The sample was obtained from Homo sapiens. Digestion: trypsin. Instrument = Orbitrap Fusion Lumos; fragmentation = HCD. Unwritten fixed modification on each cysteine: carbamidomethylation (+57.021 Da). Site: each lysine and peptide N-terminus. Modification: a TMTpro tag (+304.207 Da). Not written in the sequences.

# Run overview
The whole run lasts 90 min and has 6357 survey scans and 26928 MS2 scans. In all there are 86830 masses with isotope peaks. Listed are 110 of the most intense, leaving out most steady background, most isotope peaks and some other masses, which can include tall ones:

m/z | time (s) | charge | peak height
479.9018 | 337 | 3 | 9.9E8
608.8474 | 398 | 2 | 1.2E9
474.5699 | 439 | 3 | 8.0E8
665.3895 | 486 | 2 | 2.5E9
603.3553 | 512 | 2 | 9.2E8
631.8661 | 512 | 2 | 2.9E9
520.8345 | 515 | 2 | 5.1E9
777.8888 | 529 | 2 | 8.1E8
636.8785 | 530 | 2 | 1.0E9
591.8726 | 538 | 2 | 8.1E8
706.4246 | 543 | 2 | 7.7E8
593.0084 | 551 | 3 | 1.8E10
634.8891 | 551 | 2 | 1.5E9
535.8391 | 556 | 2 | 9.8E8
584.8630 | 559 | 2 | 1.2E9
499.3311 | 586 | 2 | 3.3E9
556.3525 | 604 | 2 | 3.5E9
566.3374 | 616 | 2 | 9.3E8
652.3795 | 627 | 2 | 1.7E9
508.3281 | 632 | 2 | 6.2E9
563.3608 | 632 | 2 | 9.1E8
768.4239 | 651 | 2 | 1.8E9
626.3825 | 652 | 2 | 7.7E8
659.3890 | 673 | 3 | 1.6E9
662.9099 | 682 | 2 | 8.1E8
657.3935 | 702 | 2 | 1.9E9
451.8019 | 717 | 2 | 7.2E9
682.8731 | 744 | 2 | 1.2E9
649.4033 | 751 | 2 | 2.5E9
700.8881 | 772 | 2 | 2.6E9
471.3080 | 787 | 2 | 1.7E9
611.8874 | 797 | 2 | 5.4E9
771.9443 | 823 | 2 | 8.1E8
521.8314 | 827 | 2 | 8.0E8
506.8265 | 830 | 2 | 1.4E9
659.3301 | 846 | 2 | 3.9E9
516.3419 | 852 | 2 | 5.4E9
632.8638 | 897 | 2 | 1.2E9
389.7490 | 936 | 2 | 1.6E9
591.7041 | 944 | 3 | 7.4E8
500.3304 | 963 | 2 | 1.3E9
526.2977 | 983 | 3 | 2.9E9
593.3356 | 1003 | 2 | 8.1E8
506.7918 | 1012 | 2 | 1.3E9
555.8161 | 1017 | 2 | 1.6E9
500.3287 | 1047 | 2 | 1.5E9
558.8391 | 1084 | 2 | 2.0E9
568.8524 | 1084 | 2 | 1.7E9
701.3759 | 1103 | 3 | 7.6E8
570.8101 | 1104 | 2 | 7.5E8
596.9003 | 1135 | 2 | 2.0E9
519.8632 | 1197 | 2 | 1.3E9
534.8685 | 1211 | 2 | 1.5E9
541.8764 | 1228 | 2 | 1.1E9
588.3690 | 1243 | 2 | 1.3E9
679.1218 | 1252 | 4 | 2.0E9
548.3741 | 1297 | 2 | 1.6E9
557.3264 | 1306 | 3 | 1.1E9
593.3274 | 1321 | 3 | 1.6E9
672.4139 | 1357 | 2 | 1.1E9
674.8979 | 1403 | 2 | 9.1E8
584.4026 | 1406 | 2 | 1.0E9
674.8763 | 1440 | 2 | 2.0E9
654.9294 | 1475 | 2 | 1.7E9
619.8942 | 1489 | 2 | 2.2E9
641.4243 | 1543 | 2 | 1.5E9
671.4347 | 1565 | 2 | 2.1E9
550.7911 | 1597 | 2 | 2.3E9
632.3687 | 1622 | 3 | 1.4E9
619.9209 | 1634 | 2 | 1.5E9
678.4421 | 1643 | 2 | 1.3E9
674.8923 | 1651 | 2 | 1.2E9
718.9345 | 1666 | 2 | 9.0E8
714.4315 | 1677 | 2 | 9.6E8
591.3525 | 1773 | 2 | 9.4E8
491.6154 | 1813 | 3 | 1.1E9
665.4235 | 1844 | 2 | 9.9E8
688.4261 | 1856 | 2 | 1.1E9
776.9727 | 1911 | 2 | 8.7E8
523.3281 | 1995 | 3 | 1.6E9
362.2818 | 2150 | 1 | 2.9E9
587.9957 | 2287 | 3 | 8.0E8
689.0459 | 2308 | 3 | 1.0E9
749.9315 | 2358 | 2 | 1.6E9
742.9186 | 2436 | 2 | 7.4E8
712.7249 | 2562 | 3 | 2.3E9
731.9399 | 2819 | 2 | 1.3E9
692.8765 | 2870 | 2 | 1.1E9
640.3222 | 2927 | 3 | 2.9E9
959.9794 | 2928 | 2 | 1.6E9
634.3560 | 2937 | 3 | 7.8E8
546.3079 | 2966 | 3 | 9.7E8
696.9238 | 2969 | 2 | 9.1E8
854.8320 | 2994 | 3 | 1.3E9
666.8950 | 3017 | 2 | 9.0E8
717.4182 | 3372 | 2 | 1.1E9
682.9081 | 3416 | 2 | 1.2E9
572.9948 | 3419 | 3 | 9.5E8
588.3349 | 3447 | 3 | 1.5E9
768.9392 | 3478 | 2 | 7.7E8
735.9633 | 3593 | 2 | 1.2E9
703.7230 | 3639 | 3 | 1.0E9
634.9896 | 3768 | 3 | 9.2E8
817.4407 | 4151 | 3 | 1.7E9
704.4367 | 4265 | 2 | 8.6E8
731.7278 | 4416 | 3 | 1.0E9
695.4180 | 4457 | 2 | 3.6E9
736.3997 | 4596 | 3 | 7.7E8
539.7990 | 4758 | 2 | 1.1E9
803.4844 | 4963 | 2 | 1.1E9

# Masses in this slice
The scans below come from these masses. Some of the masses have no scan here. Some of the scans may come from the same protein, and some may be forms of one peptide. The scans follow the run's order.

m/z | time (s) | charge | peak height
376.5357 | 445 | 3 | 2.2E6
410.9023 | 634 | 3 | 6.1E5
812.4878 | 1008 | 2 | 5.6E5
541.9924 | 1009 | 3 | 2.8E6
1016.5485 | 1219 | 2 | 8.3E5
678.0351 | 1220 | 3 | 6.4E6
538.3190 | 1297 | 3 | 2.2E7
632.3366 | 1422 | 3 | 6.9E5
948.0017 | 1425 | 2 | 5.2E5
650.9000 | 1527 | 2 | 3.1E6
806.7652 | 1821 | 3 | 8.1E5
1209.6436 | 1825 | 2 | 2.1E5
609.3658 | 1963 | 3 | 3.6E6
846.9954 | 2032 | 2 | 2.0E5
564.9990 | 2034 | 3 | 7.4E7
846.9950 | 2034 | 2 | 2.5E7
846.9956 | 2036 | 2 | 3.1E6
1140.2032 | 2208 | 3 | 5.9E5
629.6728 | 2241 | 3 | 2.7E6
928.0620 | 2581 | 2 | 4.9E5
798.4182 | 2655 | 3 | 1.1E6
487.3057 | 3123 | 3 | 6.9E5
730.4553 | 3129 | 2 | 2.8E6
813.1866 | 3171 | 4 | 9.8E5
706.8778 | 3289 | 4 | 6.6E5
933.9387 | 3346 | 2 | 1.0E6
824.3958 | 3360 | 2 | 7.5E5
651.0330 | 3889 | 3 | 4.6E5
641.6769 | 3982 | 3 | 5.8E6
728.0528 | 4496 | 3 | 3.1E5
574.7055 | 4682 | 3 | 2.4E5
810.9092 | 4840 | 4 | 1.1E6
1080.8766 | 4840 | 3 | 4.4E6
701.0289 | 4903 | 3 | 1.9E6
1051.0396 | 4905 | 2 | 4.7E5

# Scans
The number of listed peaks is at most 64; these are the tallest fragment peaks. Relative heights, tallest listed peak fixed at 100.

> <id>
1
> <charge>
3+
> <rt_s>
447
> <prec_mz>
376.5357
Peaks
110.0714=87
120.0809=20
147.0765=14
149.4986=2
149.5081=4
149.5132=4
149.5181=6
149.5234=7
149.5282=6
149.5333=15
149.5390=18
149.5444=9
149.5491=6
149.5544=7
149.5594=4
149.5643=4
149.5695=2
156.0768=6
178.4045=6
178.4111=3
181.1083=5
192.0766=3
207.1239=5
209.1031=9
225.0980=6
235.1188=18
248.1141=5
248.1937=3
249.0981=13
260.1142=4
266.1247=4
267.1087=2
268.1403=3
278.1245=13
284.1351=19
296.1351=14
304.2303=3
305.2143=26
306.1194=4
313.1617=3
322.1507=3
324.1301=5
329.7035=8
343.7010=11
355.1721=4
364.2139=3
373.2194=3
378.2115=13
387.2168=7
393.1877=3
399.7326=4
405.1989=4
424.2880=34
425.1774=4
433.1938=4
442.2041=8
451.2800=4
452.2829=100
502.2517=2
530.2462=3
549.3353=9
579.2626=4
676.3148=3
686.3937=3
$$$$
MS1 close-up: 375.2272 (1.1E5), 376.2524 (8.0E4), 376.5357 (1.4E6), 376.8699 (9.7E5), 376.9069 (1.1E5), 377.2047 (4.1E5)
Matches:
- FPHSAHQ | high, 99%
Labelled peaks:
immonium H 110.0714
immonium F 120.0809
y1 147.0765
int(AH-CO) 181.1083
int(PH-CO) 207.1239
int(AH) 209.1031
int(HS) 225.0980
int(PH) 235.1188
y2-H2O 266.1247
y2-NH3 267.1087
int(HSA-H2O) 278.1245
y2 284.1351
int(HSA) 296.1351
whole tag 305.2143
int(PHS) 322.1507
b3^2 343.7010
y3 355.1721
b4-H2O^2 378.2115
b4^2 387.2168
int(PHSA) 393.1877
a1 424.2880
y4-NH3 425.1774
int(HSAH) 433.1938
y4 442.2041
b1 452.2829
int(PHSAH) 530.2462
b2 549.3353
y5 579.2626
y6 676.3148
b3 686.3937

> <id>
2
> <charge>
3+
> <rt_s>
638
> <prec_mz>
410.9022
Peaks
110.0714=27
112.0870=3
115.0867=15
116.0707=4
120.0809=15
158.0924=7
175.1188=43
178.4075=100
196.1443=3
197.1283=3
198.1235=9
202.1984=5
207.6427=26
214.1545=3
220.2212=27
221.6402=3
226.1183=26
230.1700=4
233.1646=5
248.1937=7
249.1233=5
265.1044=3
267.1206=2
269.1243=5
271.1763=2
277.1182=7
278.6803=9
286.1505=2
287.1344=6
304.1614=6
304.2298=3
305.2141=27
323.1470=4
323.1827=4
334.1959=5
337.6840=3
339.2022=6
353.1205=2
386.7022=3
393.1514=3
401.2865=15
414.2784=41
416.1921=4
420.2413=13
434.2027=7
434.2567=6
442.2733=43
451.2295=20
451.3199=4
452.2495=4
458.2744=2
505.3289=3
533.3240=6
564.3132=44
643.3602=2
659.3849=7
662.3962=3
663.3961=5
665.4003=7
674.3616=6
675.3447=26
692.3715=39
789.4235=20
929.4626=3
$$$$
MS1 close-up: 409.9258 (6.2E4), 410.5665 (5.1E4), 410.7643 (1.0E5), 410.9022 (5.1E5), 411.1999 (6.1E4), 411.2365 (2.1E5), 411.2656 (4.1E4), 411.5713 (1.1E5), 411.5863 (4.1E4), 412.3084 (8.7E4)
Matches:
- HPQLFER | high, 99%
Labelled peaks:
immonium H 110.0714
immonium R-NH3 112.0870
immonium F 120.0809
y1-NH3 158.0924
y1 175.1188
b1^2 221.6402
y3^2 226.1183
int(FE-CO) 249.1233
int(FE) 277.1182
y2-H2O 286.1505
y2-NH3 287.1344
y2 304.1614
whole tag 305.2141
b3^2 334.1959
y5-H2O^2 337.6840
int(PQL) 339.2022
y6-NH3^2 386.7022
a1 414.2784
y3-NH3 434.2027
b1 442.2733
y3 451.2295
y4 564.3132
y5-H2O 674.3616
y5-NH3 675.3447
y5 692.3715
y6 789.4235

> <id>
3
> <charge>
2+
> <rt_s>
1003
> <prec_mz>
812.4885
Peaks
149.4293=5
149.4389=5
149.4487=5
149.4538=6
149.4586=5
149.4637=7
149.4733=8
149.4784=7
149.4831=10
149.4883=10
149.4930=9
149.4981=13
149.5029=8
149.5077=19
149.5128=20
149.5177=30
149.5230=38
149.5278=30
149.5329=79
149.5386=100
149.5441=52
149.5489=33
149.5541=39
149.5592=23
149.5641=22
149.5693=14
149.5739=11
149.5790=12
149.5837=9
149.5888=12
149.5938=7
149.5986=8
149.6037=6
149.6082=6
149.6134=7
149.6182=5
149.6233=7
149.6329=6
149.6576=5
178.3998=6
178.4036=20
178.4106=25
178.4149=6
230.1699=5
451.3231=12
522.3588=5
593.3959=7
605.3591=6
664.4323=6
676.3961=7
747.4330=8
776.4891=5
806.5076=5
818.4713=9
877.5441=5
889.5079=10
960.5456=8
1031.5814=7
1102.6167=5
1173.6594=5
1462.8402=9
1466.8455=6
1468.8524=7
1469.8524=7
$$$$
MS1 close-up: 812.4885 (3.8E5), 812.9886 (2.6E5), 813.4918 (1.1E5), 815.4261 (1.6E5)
Matches:
- GTAAAAAAAAAAK | fairly high, 90%
Labelled peaks:
y1 451.3231
y2 522.3588
y3 593.3959
b4 605.3591
y4 664.4323
b5 676.3961
b6 747.4330
y6 806.5076
b7 818.4713
y7 877.5441
b8 889.5079
b9 960.5456
b10 1031.5814
b11 1102.6167
b12 1173.6594

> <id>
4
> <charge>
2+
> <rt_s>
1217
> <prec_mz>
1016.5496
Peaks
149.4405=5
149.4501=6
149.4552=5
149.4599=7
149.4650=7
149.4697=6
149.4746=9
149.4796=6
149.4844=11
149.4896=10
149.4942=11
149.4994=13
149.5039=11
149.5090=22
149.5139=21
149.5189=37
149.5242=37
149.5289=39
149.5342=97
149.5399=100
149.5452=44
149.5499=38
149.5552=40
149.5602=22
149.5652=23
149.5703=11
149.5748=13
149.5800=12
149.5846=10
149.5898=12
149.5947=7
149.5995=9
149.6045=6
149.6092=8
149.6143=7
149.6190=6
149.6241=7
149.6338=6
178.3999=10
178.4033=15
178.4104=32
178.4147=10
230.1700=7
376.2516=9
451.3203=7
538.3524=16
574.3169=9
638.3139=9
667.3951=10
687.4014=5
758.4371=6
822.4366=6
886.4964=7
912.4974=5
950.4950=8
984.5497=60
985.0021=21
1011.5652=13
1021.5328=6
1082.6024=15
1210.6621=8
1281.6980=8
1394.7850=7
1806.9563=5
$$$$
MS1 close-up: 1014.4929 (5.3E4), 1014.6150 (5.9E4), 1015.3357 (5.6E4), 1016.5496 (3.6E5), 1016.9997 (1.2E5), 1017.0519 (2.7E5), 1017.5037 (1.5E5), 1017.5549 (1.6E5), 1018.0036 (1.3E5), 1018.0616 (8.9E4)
Matches:
- AM(ox)DLAQAGSTVESK | fairly high, 90%
Labelled peaks:
b1 376.2516
y1 451.3203
y2 538.3524
b3-CH4SO 574.3169
b3 638.3139
y3 667.3951
b4-CH4SO 687.4014
b5-CH4SO 758.4371
b5 822.4366
b6-CH4SO 886.4964
b6 950.4950
parent-CH4SO^2 984.5497
y7 1011.5652
b7 1021.5328
y8 1082.6024
y9 1210.6621
y10 1281.6980
y11 1394.7850

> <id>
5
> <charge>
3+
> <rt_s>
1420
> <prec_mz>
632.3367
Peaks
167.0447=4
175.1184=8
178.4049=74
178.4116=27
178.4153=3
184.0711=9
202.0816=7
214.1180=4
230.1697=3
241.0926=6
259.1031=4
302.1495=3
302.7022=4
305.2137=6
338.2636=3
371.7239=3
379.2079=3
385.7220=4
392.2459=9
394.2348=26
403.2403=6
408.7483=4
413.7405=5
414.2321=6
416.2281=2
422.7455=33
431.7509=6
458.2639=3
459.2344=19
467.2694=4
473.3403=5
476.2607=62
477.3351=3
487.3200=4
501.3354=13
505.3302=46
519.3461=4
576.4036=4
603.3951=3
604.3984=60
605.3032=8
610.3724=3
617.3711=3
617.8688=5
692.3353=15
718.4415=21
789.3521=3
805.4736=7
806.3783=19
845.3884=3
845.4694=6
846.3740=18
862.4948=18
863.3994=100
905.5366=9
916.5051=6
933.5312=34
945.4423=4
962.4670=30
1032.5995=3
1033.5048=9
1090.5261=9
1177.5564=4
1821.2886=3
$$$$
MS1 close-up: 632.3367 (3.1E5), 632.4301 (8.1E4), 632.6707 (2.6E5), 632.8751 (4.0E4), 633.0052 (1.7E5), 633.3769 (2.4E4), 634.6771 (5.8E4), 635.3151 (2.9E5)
Matches:
- SLVNSGAVGNSEPGFR | high, 99%
Labelled peaks:
y1 175.1184
int(NS-H2O) 184.0711
int(NS) 202.0816
int(VN) 214.1180
int(NSG-H2O) 241.0926
int(NSG) 259.1031
int(PGF) 302.1495
whole tag 305.2137
y3 379.2079
b1 392.2459
int(LVNS) 414.2321
y4-NH3 459.2344
y4 476.2607
a2 477.3351
b2-H2O 487.3200
b2 505.3302
a3 576.4036
b3 604.3984
y5 605.3032
y6 692.3353
b4 718.4415
y7-NH3 789.3521
b5 805.4736
y7 806.3783
y8-H2O 845.3884
b6-NH3 845.4694
y8-NH3 846.3740
b6 862.4948
y8 863.3994
a7 905.5366
b7-NH3 916.5051
b7 933.5312
y9-NH3 945.4423
y9 962.4670
b8 1032.5995
y10 1033.5048
y11 1090.5261
y12 1177.5564

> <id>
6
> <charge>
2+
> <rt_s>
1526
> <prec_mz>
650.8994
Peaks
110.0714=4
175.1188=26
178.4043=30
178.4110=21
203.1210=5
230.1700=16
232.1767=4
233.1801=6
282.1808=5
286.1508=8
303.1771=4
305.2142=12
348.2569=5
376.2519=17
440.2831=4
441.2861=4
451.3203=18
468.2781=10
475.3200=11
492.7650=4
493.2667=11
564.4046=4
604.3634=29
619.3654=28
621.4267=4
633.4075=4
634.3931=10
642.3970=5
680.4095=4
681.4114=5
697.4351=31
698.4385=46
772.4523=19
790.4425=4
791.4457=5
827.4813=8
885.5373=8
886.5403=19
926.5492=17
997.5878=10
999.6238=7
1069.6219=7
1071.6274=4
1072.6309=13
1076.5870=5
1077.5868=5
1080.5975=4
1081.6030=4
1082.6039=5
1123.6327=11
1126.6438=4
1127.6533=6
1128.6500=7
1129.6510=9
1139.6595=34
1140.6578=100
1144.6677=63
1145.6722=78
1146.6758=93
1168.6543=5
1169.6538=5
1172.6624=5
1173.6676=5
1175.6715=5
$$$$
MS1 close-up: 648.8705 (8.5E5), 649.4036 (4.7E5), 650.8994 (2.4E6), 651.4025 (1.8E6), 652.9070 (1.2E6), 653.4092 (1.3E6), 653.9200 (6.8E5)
Matches:
- AVEPALLQR | high, 99%
Labelled peaks:
y1 175.1188
y2-NH3 286.1508
y2 303.1771
whole tag 305.2142
a1 348.2569
b1 376.2519
b2 475.3200
b3 604.3634
y6-NH3 680.4095
y6 697.4351
b5 772.4523
b6 885.5373

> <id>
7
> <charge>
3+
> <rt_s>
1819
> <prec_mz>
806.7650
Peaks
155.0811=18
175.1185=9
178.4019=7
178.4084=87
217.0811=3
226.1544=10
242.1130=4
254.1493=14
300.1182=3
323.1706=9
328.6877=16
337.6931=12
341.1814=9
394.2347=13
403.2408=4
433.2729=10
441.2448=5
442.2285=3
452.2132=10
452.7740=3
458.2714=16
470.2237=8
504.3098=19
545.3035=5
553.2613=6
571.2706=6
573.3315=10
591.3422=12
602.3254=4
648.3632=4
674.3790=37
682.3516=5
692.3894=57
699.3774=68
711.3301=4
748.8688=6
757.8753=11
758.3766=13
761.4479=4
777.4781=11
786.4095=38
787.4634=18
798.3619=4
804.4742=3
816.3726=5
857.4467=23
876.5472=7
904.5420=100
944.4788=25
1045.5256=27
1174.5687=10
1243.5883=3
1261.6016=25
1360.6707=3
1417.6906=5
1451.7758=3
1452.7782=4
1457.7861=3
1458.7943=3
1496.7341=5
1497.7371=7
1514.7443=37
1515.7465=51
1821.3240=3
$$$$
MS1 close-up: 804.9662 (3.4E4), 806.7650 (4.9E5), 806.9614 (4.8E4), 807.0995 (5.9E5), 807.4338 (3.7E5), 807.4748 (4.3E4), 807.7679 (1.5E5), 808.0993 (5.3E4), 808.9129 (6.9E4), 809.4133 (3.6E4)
Matches:
- GAASTLVPGVSETSASPGSPSVR | high, 99%
Labelled peaks:
int(PG) 155.0811
y1 175.1185
int(SE) 217.0811
int(SPG) 242.1130
int(VPG) 254.1493
int(PGVS) 341.1814
b2 433.2729
y4-NH3 441.2448
y4 458.2714
int(PGVSE) 470.2237
b3 504.3098
y5 545.3035
int(PGVSET) 571.2706
b4-H2O 573.3315
b4 591.3422
y6 602.3254
b5-H2O 674.3790
y7-NH3 682.3516
b5 692.3894
y7 699.3774
y16-H2O^2 748.8688
y16^2 757.8753
y16^2 iso1 758.3766
y8 786.4095
b6-H2O 787.4634
y9 857.4467
a7 876.5472
b7 904.5420
y10 944.4788
y11 1045.5256
y12 1174.5687
y13-H2O 1243.5883
y13 1261.6016
y14 1360.6707
y15 1417.6906
y16-H2O 1496.7341
y16-H2O iso1 1497.7371
y16 1514.7443
y16 iso1 1515.7465

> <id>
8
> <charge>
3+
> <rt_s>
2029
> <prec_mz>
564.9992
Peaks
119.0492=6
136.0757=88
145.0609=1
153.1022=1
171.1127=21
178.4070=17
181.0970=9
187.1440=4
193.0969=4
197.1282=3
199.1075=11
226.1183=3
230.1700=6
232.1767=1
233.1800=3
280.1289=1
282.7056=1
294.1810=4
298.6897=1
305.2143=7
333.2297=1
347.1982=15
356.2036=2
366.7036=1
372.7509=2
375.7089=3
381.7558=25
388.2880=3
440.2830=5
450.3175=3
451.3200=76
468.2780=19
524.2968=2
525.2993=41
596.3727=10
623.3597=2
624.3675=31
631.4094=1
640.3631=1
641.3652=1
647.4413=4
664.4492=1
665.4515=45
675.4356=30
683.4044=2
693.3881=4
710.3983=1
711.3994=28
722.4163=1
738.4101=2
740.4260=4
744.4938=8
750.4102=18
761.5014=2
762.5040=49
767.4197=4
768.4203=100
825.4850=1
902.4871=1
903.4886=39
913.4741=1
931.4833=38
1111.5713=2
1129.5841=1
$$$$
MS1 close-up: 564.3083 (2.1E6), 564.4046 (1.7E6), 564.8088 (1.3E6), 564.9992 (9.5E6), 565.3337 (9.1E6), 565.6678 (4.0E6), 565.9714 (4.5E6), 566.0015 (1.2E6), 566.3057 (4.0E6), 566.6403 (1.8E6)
Matches:
- YGVSGYPTLK | high, 99%
Labelled peaks:
immonium Y 136.0757
int(SG) 145.0609
int(PT-CO) 171.1127
int(PT-H2O) 181.0970
int(PT) 199.1075
y2^2 282.7056
whole tag 305.2143
y3^2 333.2297
y4-H2O^2 372.7509
y4^2 381.7558
a1 440.2830
y1 451.3200
b1 468.2780
b2 525.2993
a3 596.3727
b3 624.3675
y3-H2O 647.4413
y3 665.4515
a4 683.4044
b4-H2O 693.3881
b4 711.3994
a5 740.4260
y4-H2O 744.4938
b5-H2O 750.4102
y4 762.5040
b5 768.4203
a6 903.4886
b6-H2O 913.4741
b6 931.4833
b8-H2O 1111.5713
b8 1129.5841

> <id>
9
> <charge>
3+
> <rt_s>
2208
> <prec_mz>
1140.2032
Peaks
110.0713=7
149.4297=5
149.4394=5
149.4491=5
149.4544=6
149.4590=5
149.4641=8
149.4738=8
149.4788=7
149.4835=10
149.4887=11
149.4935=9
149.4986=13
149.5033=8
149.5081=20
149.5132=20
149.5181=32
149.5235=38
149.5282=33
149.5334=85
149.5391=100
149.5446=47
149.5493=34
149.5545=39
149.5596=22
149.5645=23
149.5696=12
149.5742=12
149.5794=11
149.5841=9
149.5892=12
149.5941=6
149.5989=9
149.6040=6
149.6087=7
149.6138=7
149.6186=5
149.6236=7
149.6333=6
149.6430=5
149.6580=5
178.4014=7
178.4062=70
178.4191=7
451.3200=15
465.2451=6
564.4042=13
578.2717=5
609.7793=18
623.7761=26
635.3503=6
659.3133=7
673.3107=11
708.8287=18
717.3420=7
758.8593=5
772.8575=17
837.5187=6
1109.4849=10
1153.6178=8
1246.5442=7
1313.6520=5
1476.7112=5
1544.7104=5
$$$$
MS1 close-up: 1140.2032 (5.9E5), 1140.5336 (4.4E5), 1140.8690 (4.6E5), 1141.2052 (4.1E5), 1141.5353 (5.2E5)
Matches:
- CIGPGCCHVAQPDSVYCSNDCILK | high, 99%
Labelled peaks:
immonium H 110.0713
y1 451.3200
b1 465.2451
y2 564.4042
b8^2 623.7761
b3 635.3503
b9^2 673.3107
b10^2 708.8287
b11^2 772.8575
y4 837.5187
b7 1109.4849
y7 1153.6178
b8 1246.5442
y8 1313.6520
y9 1476.7112
b11 1544.7104

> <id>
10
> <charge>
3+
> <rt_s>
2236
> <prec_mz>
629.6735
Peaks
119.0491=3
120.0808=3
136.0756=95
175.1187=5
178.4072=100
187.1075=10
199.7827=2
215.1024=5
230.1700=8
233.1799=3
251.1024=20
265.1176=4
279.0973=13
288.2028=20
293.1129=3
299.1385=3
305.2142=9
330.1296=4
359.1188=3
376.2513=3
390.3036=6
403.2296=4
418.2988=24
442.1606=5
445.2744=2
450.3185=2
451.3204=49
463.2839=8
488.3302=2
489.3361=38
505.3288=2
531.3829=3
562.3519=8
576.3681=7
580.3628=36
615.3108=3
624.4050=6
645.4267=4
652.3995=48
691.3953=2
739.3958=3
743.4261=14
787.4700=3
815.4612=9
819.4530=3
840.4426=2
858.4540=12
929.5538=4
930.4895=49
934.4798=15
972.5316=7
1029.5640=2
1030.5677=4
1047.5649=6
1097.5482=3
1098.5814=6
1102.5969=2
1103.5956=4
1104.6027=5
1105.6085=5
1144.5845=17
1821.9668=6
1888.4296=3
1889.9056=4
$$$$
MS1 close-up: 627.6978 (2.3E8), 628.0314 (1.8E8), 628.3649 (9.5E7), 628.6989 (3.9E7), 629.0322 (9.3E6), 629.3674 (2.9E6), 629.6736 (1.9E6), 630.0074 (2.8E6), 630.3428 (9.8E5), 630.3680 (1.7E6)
Matches:
- IAYYDVDYEK | high, 99%
Labelled peaks:
immonium Y 136.0756
int(DV-CO) 187.1075
int(DV) 215.1024
int(YD-CO) 251.1024
int(YE-CO) 265.1176
int(YD) 279.0973
int(YE) 293.1129
whole tag 305.2142
int(DVD) 330.1296
a1 390.3036
b1 418.2988
int(YYD) 442.1606
y1 451.3204
b2 489.3361
y2-H2O 562.3519
y2 580.3628
a3 624.4050
b3 652.3995
y3 743.4261
a4 787.4700
b4 815.4612
y4-H2O 840.4426
y4 858.4540
b5 930.4895
b6 1029.5640
b7 1144.5845

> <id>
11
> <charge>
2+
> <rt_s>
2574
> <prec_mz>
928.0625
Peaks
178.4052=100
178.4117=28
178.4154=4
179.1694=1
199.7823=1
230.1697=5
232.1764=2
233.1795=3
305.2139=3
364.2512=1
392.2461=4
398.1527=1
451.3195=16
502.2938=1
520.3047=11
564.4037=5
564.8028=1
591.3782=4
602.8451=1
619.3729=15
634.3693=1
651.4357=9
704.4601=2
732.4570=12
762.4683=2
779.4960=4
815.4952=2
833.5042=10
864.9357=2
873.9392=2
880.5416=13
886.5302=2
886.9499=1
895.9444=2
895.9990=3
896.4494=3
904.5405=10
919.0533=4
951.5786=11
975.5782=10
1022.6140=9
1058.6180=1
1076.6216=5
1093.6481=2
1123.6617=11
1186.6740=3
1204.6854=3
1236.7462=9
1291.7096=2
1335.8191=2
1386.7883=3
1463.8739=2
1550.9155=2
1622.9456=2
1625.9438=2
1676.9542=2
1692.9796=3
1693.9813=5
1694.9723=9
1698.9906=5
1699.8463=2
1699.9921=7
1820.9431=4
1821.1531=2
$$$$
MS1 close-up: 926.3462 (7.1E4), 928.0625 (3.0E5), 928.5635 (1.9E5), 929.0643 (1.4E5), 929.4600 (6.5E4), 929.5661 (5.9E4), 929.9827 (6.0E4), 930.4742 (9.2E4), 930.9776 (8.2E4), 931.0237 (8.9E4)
Matches:
- SQVLTAATQSLK | high, 99%
Labelled peaks:
whole tag 305.2139
a1 364.2512
b1 392.2461
y1 451.3195
b2-H2O 502.2938
b2 520.3047
y2 564.4037
a3 591.3782
b3 619.3729
y3 651.4357
a4 704.4601
b4 732.4570
y4-NH3 762.4683
y4 779.4960
b5-H2O 815.4952
b5 833.5042
y5 880.5416
b6-H2O 886.5302
b6 904.5405
parent-H2O^2 919.0533
y6 951.5786
b7 975.5782
y7 1022.6140
b8-H2O 1058.6180
b8 1076.6216
y8 1123.6617
b9-H2O 1186.6740
b9 1204.6854
y9 1236.7462
b10 1291.7096
y10 1335.8191
b11-H2O 1386.7883
y11 1463.8739

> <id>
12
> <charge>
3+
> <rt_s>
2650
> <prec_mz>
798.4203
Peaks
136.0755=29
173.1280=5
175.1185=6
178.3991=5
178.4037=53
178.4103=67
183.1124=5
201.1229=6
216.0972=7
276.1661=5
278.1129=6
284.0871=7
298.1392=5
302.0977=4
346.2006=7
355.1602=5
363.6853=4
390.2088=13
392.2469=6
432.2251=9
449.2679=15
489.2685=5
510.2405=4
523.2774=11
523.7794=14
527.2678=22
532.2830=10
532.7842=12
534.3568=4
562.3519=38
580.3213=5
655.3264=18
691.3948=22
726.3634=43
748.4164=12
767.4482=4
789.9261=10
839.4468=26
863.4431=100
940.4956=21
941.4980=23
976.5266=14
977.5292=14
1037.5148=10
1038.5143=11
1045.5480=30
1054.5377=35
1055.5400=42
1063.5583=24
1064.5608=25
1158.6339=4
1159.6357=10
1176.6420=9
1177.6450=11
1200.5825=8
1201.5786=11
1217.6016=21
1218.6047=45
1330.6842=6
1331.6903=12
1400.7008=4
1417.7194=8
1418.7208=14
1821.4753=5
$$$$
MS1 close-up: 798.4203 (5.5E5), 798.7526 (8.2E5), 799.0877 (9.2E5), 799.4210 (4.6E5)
Matches:
- SGLEGDISLYNTLAQHNTR | high, 99%
Labelled peaks:
immonium Y 136.0755
int(IS-CO) 173.1280
y1 175.1185
int(IS-H2O) 183.1124
int(IS) 201.1229
int(NT) 216.0972
y2 276.1661
int(YN) 278.1129
int(EGD-H2O) 284.0871
int(EGD) 302.0977
y6^2 363.6853
y3 390.2088
b1 392.2469
b2 449.2679
y4-NH3 510.2405
y4 527.2678
a3 534.3568
b3 562.3519
y5 655.3264
b4 691.3948
y6 726.3634
b5 748.4164
y7 839.4468
b6 863.4431
y8 940.4956
y8 iso1 941.4980
b7 976.5266
b7 iso1 977.5292
y9-NH3 1037.5148
y9-NH3 iso1 1038.5143
b8-H2O 1045.5480
y9 1054.5377
y9 iso1 1055.5400
b8 1063.5583
b8 iso1 1064.5608
b9-H2O 1158.6339
b9 1176.6420
b9 iso1 1177.6450
y10-NH3 1200.5825
y10-NH3 iso1 1201.5786
y10 1217.6016
y11 1330.6842
y12-NH3 1400.7008
y12 1417.7194

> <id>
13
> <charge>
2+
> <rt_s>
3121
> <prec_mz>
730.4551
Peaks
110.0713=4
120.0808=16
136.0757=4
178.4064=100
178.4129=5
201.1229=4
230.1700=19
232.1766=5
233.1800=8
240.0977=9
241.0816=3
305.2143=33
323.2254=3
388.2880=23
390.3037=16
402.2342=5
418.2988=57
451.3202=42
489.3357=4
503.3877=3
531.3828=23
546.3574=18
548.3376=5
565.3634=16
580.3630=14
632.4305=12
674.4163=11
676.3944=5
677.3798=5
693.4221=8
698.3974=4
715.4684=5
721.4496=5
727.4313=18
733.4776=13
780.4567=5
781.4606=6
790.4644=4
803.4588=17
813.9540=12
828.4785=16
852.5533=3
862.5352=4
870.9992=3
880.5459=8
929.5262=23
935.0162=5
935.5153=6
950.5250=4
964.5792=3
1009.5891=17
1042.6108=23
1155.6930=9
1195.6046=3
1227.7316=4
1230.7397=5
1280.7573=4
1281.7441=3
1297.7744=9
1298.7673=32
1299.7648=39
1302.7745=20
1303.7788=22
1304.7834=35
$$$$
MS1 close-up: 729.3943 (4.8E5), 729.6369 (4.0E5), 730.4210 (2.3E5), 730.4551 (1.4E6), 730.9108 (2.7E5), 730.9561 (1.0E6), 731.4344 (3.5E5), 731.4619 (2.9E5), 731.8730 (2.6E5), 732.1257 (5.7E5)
Matches:
- LLTTFEK | high, 99%
Labelled peaks:
immonium F 120.0808
whole tag 305.2143
a1 390.3037
b1 418.2988
y1 451.3202
a2 503.3877
b2 531.3828
y2 580.3630
b3 632.4305
b4-H2O 715.4684
parent-H2O^2 721.4496
y3 727.4313
b4 733.4776
y4 828.4785
a5 852.5533
b5-H2O 862.5352
b5 880.5459
y5 929.5262
b6 1009.5891
y6 1042.6108

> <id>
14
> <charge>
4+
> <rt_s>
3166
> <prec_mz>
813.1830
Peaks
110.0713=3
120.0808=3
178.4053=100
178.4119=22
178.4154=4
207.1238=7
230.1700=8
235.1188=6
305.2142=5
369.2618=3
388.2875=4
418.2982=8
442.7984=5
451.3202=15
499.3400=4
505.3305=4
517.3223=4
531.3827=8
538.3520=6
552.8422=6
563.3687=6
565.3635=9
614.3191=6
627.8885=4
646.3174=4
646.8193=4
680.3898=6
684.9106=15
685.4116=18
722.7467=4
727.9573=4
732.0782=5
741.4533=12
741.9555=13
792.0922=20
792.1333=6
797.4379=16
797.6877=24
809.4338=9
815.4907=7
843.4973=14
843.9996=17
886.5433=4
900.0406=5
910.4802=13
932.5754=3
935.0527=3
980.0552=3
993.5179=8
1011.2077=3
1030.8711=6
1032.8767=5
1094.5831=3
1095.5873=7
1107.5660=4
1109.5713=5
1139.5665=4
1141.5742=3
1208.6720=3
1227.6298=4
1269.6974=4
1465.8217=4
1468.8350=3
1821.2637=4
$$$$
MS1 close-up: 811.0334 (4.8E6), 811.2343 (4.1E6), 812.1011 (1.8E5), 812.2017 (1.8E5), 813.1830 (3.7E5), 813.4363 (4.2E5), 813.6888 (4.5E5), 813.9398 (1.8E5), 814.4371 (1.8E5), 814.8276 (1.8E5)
Matches:
- KFIQENIFGICPHM(ox)TEDNK | high, 99%
Labelled peaks:
immonium H 110.0713
immonium F 120.0808
whole tag 305.2142
b1^2 369.2618
b2^2 442.7984
y1 451.3202
b3^2 499.3400
b4^2 563.3687
y2 565.3635
y8-CH4SO^2 614.3191
b5^2 627.8885
y8^2 646.3174
y8^2 iso1 646.8193
y3 680.3898
b6^2 684.9106
b6^2 iso1 685.4116
b7^2 741.4533
b7^2 iso1 741.9555
y4 809.4338
b9^2 843.4973
b9^2 iso1 843.9996
b10^2 900.0406
y5 910.4802
b11^2 980.0552
y6-CH4SO 993.5179
y8-CH4SO 1227.6298

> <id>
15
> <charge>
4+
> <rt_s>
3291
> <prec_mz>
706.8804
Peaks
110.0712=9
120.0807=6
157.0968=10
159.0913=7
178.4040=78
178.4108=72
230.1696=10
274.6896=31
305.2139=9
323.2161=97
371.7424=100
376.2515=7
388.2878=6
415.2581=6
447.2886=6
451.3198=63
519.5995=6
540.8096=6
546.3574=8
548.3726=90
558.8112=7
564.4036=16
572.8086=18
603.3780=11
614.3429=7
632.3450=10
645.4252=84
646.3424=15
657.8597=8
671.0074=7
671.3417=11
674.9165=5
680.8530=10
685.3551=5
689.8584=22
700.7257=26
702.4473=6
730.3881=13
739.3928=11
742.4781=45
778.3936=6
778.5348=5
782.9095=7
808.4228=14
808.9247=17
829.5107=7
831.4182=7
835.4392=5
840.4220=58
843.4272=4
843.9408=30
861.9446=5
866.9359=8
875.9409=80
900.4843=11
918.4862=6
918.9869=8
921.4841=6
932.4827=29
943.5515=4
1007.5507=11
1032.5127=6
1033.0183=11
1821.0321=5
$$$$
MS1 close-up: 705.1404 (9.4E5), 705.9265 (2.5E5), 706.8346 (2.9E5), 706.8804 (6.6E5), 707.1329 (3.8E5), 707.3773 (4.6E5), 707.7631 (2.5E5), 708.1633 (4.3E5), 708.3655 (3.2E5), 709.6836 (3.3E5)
Matches:
- AAVGVSM(ox)AHFSVSDALMSPPPK at M+1 | high, 99%
Labelled peaks:
immonium H 110.0712
immonium F 120.0807
int(VG) 157.0968
y2^2 274.6896
whole tag 305.2139
y3^2 323.2161
y4^2 371.7424
b1 376.2515
y5^2 415.2581
b2 447.2886
y1 451.3198
b3 546.3574
y2 548.3726
b9^2 572.8086
b4 603.3780
y3 645.4252
b10^2 646.3424
b11-H2O^2 680.8530
b11^2 689.8584
b5 702.4473
b12-H2O^2 730.3881
b12^2 739.3928
y4 742.4781
b13^2 782.9095
y5 829.5107
b14-H2O^2 831.4182
b14^2 840.4220
b15-H2O^2 866.9359
b15^2 875.9409
b16^2 932.4827
b8-CH4SO 943.5515
b8 1007.5507
b18-H2O^2 1032.5127
b18-H2O^2 iso1 1033.0183

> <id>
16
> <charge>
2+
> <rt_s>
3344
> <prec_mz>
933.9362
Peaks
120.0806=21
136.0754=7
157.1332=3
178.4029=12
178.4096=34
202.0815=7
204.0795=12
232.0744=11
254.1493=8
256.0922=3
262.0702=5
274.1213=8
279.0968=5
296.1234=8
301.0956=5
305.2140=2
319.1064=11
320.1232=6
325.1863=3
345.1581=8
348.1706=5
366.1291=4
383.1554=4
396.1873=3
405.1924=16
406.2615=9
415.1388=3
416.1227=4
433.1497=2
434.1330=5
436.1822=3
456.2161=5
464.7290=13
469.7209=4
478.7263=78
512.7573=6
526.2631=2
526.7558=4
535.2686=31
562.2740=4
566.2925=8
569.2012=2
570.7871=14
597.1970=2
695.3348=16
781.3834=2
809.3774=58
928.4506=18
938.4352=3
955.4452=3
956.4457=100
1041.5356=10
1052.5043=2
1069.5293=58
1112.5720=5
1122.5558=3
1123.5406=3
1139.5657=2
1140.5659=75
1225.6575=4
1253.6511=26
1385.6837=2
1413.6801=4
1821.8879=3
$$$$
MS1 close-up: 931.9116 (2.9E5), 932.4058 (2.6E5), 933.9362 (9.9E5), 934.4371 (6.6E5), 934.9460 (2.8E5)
Matches:
- TCENFLALCASNY | high, 99%
Labelled peaks:
immonium F 120.0806
immonium Y 136.0754
int(SN) 202.0815
int(CA-CO) 204.0795
int(CA) 232.0744
int(LC) 274.1213
y2-NH3 279.0968
y2 296.1234
int(CAS-H2O) 301.0956
whole tag 305.2140
int(CAS) 319.1064
int(ALC) 345.1581
y3-NH3 366.1291
y3 383.1554
b1 406.2615
int(CASN) 433.1497
y4-H2O 436.1822
b2 566.2925
y5-NH3 597.1970
b3 695.3348
a4 781.3834
b4 809.3774
a5 928.4506
b5-H2O 938.4352
b5 956.4457
a6 1041.5356
b6-NH3 1052.5043
b6 1069.5293
a7 1112.5720
b7-H2O 1122.5558
b7-NH3 1123.5406
b7 1140.5659
a8 1225.6575
b8 1253.6511
a9 1385.6837
b9 1413.6801

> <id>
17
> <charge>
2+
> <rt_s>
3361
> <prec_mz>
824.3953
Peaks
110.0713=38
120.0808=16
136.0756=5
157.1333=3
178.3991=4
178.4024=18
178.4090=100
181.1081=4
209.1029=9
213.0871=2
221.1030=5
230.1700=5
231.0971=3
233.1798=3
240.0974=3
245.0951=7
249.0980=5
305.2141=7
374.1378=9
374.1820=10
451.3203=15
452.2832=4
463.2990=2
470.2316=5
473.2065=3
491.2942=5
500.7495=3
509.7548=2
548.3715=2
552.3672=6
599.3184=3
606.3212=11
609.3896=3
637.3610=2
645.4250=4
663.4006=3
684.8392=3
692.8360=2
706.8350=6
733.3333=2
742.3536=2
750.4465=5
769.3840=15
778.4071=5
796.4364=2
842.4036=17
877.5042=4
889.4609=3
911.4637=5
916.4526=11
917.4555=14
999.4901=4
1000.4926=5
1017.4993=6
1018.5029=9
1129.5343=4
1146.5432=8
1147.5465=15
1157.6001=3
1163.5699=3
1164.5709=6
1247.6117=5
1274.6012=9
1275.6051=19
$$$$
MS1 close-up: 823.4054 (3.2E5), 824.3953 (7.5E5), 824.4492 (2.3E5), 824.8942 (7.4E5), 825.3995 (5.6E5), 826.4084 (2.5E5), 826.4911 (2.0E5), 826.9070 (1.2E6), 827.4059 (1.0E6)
Matches:
- WDYFTEQHAF | high, 99%
Labelled peaks:
immonium H 110.0713
immonium F 120.0808
immonium Y 136.0756
whole tag 305.2141
y3 374.1820
a1 463.2990
b1 491.2942
b2 606.3212
b9-NH3^2 733.3333
b3 769.3840
b4 916.4526
b5-H2O 999.4901
b5-H2O iso1 1000.4926
b5 1017.4993
b6 1146.5432
b7 1274.6012

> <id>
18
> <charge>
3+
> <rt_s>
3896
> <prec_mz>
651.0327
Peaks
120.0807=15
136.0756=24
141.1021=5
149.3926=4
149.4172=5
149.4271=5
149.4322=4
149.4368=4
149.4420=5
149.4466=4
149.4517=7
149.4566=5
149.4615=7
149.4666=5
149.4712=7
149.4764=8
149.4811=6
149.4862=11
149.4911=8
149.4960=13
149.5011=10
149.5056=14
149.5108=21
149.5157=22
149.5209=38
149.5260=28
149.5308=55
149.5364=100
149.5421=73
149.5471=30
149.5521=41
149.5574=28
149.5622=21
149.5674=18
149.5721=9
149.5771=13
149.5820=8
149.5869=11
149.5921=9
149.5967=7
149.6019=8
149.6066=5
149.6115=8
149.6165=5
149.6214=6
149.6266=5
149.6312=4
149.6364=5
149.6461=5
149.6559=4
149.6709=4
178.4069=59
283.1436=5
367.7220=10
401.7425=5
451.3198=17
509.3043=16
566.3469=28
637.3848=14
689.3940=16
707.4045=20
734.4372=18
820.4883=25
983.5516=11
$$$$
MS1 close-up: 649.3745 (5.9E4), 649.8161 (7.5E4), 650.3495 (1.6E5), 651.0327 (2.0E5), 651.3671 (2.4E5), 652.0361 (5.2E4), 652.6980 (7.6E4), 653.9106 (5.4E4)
Matches:
- GFPTIYFSPAN(deam)K | high, 99%
Labelled peaks:
immonium F 120.0807
immonium Y 136.0756
y4^2 367.7220
y1 451.3198
b2 509.3043
y2 566.3469
y3 637.3848
b4-H2O 689.3940
b4 707.4045
y4 734.4372
b5 820.4883
b6 983.5516

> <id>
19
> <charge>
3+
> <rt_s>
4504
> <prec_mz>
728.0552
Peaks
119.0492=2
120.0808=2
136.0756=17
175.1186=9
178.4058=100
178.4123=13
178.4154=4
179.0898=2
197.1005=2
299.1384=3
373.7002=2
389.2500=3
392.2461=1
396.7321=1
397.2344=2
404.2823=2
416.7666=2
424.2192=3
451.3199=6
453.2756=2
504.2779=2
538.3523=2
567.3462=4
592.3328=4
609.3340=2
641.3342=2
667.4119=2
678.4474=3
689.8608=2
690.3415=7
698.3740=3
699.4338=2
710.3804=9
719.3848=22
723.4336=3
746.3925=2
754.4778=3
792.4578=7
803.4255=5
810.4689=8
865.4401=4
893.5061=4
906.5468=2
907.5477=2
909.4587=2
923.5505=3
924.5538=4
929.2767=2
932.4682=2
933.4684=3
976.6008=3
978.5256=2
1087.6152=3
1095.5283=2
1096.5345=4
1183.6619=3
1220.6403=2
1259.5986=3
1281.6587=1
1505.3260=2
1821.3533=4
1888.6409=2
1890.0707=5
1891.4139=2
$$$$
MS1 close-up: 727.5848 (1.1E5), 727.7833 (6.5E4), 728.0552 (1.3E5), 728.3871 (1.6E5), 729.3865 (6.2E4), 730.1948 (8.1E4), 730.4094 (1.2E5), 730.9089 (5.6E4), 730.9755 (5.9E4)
Matches: unknown

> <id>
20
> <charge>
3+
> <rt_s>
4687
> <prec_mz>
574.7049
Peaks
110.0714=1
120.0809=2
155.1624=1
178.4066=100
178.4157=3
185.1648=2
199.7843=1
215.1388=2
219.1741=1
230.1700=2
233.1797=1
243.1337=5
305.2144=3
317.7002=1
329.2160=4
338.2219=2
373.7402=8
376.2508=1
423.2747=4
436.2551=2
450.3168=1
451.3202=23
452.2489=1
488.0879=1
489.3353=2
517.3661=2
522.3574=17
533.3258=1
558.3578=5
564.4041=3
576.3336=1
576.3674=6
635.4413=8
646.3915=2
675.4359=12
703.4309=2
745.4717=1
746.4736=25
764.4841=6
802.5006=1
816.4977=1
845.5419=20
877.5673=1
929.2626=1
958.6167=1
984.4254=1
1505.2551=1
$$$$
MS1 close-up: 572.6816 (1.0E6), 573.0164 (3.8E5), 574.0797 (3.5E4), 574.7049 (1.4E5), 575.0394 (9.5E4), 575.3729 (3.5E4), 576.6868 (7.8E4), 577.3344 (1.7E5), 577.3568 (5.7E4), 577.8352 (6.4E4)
Matches:
- ALSVAVIELAK | high, 99%
Labelled peaks:
int(IE-CO) 215.1388
int(IE) 243.1337
whole tag 305.2144
y4-H2O^2 373.7402
b1 376.2508
y1 451.3202
b2 489.3353
y2 522.3574
b3-H2O 558.3578
b3 576.3674
y3 635.4413
b4 675.4359
b5 746.4736
y4 764.4841
b6 845.5419
y5 877.5673
b7 958.6167

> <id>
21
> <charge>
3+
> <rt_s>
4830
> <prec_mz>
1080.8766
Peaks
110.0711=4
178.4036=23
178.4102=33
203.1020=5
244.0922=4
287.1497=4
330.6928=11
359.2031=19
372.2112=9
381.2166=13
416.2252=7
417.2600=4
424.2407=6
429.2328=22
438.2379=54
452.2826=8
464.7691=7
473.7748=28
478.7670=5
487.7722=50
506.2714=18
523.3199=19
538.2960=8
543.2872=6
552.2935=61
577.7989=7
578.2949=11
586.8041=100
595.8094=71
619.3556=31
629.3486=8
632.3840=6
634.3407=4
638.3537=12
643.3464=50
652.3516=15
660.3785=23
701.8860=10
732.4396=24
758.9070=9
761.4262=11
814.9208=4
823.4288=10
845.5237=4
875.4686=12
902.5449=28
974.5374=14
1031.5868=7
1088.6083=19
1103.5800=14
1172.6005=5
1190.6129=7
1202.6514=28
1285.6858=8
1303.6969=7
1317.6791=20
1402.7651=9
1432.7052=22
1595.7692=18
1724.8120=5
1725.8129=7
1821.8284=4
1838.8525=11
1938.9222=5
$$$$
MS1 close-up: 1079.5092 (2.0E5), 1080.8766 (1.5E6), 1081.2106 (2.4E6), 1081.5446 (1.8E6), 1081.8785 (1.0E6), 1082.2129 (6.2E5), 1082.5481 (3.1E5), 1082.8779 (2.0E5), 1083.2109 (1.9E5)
Matches:
- FAHTNVESLVNEYDDNGEGIILFRPS | high, 99%
Labelled peaks:
immonium H 110.0711
y2 203.1020
int(NE) 244.0922
b3^2 330.6928
y3 359.2031
b4-H2O^2 372.2112
b4^2 381.2166
int(LFR) 417.2600
b5-H2O^2 429.2328
b5^2 438.2379
b1 452.2826
b6-H2O^2 478.7670
b6^2 487.7722
y4 506.2714
b2 523.3199
b7-H2O^2 543.2872
b7^2 552.2935
b8-H2O^2 586.8041
b8^2 595.8094
y5 619.3556
a3 632.3840
b9-H2O^2 643.3464
b9^2 652.3516
b3 660.3785
b10^2 701.8860
y6 732.4396
b11^2 758.9070
b4 761.4262
b12-NH3^2 814.9208
b12^2 823.4288
y7 845.5237
b5 875.4686
y8 902.5449
b6 974.5374
y9 1031.5868
y10 1088.6083
b7 1103.5800
b8-H2O 1172.6005
b8 1190.6129
y11 1202.6514
b9-H2O 1285.6858
b9 1303.6969
y12 1317.6791
b10 1402.7651
y13 1432.7052
y14 1595.7692
y15 1724.8120
y15 iso1 1725.8129
y16-NH3 1821.8284
y16 1838.8525

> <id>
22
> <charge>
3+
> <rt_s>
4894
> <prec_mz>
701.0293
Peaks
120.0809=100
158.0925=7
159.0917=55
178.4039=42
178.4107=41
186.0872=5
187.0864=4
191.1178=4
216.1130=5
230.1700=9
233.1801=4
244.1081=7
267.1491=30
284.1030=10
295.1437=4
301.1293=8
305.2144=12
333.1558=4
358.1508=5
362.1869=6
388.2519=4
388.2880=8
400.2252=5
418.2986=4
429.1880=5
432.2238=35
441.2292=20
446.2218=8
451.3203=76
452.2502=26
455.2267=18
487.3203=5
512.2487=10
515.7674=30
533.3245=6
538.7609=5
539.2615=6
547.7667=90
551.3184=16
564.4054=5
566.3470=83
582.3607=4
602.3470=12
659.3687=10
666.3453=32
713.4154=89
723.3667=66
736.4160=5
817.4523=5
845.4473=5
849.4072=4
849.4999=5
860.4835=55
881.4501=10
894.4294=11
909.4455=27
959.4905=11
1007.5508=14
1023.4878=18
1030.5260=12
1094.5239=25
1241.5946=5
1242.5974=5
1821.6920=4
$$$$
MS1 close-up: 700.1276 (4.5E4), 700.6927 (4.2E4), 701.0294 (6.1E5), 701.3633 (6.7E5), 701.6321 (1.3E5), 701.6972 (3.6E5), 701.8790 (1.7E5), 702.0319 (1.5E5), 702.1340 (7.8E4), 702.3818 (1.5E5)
Matches:
- M(ox)VDGWNAFFFDK | high, 99%
Labelled peaks:
immonium F 120.0809
int(NA-CO) 158.0925
immonium W 159.0917
int(NA) 186.0872
int(GW-CO) 216.1130
int(GW) 244.1081
int(FF-CO) 267.1491
int(FF) 295.1437
int(WN) 301.1293
whole tag 305.2144
int(NAF) 333.1558
int(GWN) 358.1508
int(GWNA) 429.1880
y1 451.3203
b1 452.2502
b2-CH4SO 487.3203
b2 551.3184
y2 566.3470
b3-CH4SO 602.3470
b4-CH4SO 659.3687
b3 666.3453
y3 713.4154
b4 723.3667
b5-CH4SO 845.4473
y4 860.4835
a5 881.4501
b5 909.4455
b6-CH4SO 959.4905
y5 1007.5508
b6 1023.4878
b7-CH4SO 1030.5260
b7 1094.5239
b8 1241.5946
b8 iso1 1242.5974

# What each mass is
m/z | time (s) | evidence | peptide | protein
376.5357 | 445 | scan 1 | FPHSAHQ | RPL14
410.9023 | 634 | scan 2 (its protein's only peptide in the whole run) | HPQLFER | CHD9 (rests on one peptide)
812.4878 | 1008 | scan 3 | GTAAAAAAAAAAK | RPL14
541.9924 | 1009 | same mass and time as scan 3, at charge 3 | GTAAAAAAAAAAK | RPL14
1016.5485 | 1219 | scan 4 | AM(ox)DLAQAGSTVESK | RRP12
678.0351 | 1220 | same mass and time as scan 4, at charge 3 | AM(ox)DLAQAGSTVESK | RRP12
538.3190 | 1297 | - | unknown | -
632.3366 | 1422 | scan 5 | SLVNSGAVGNSEPGFR | TUT4
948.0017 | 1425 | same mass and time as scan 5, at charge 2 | SLVNSGAVGNSEPGFR | TUT4
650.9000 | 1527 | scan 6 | AVEPALLQR | CHPF
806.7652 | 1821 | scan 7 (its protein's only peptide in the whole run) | GAASTLVPGVSETSASPGSPSVR | SRCAP (rests on one peptide)
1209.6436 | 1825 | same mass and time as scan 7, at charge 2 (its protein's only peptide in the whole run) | GAASTLVPGVSETSASPGSPSVR | SRCAP (rests on one peptide)
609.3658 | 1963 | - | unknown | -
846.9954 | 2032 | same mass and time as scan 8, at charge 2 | YGVSGYPTLK | PDIA3
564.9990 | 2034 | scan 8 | YGVSGYPTLK | PDIA3
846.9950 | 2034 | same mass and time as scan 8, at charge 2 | YGVSGYPTLK | PDIA3
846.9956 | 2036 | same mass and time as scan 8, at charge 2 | YGVSGYPTLK | PDIA3
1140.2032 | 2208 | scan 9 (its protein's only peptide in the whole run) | CIGPGCCHVAQPDSVYCSNDCILK | DIDO1 (rests on one peptide)
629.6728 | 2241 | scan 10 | IAYYDVDYEK | PDIA3
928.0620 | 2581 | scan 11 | SQVLTAATQSLK | RRP12
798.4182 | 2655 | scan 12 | SGLEGDISLYNTLAQHNTR | TUT4
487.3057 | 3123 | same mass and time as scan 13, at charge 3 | LLTTFEK | TUT4
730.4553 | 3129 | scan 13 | LLTTFEK | TUT4
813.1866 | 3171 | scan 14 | KFIQENIFGICPHM(ox)TEDNK | PDIA3
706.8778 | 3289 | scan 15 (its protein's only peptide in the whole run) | AAVGVSM(ox)AHFSVSDALMSPPPK at M+1 | DIDO1 (rests on one peptide)
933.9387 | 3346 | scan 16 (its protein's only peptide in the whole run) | TCENFLALCASNY | PPIL3 (rests on one peptide)
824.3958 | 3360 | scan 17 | WDYFTEQHAF | CHPF
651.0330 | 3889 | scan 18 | GFPTIYFSPAN(deam)K | PDIA3
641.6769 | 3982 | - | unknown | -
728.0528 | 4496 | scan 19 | unknown | -
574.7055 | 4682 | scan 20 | ALSVAVIELAK | TUT4
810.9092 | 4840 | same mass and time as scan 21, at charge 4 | FAHTNVESLVNEYDDNGEGIILFRPS | PDIA3
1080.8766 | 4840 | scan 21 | FAHTNVESLVNEYDDNGEGIILFRPS | PDIA3
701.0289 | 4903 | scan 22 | M(ox)VDGWNAFFFDK | TUT4
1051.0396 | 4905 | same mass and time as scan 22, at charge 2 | M(ox)VDGWNAFFFDK | TUT4

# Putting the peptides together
- Scans 1 and 3: 2 peptides of Large ribosomal subunit protein eL14 (RPL14, P50914). These scans cover residues 64-70 and 148-160 of its 215 residues.
- Scans 4 and 11: 2 peptides of RRP12-like protein (RRP12, Q5JTH9). These scans cover residues 429-440 and 600-613 of its 1297 residues.
- Scans 5, 12, 13, 20 and 22: 5 peptides of Terminal uridylyltransferase 4 (TUT4, Q5TAX3). These scans cover residues 354-364, 1065-1083, 1156-1167, 1214-1220 and 1559-1574 of its 1644 residues.
- Scans 6 and 17: 2 peptides of Chondroitin sulfate synthase 2 (CHPF, Q8IZ52). These scans cover residues 394-403 and 722-730 of its 775 residues.
- Scans 8, 10, 14, 18 and 21: 5 peptides of Protein disulfide-isomerase A3 (PDIA3, P30101). These scans cover residues 95-104, 184-209, 234-252, 262-271 and 449-460 of its 505 residues.
- Scans 9 and 15: 2 peptides of Death-inducer obliterator 1 (DIDO1, Q9BTC0). These scans cover residues 397-420 and 1505-1526 of its 2240 residues.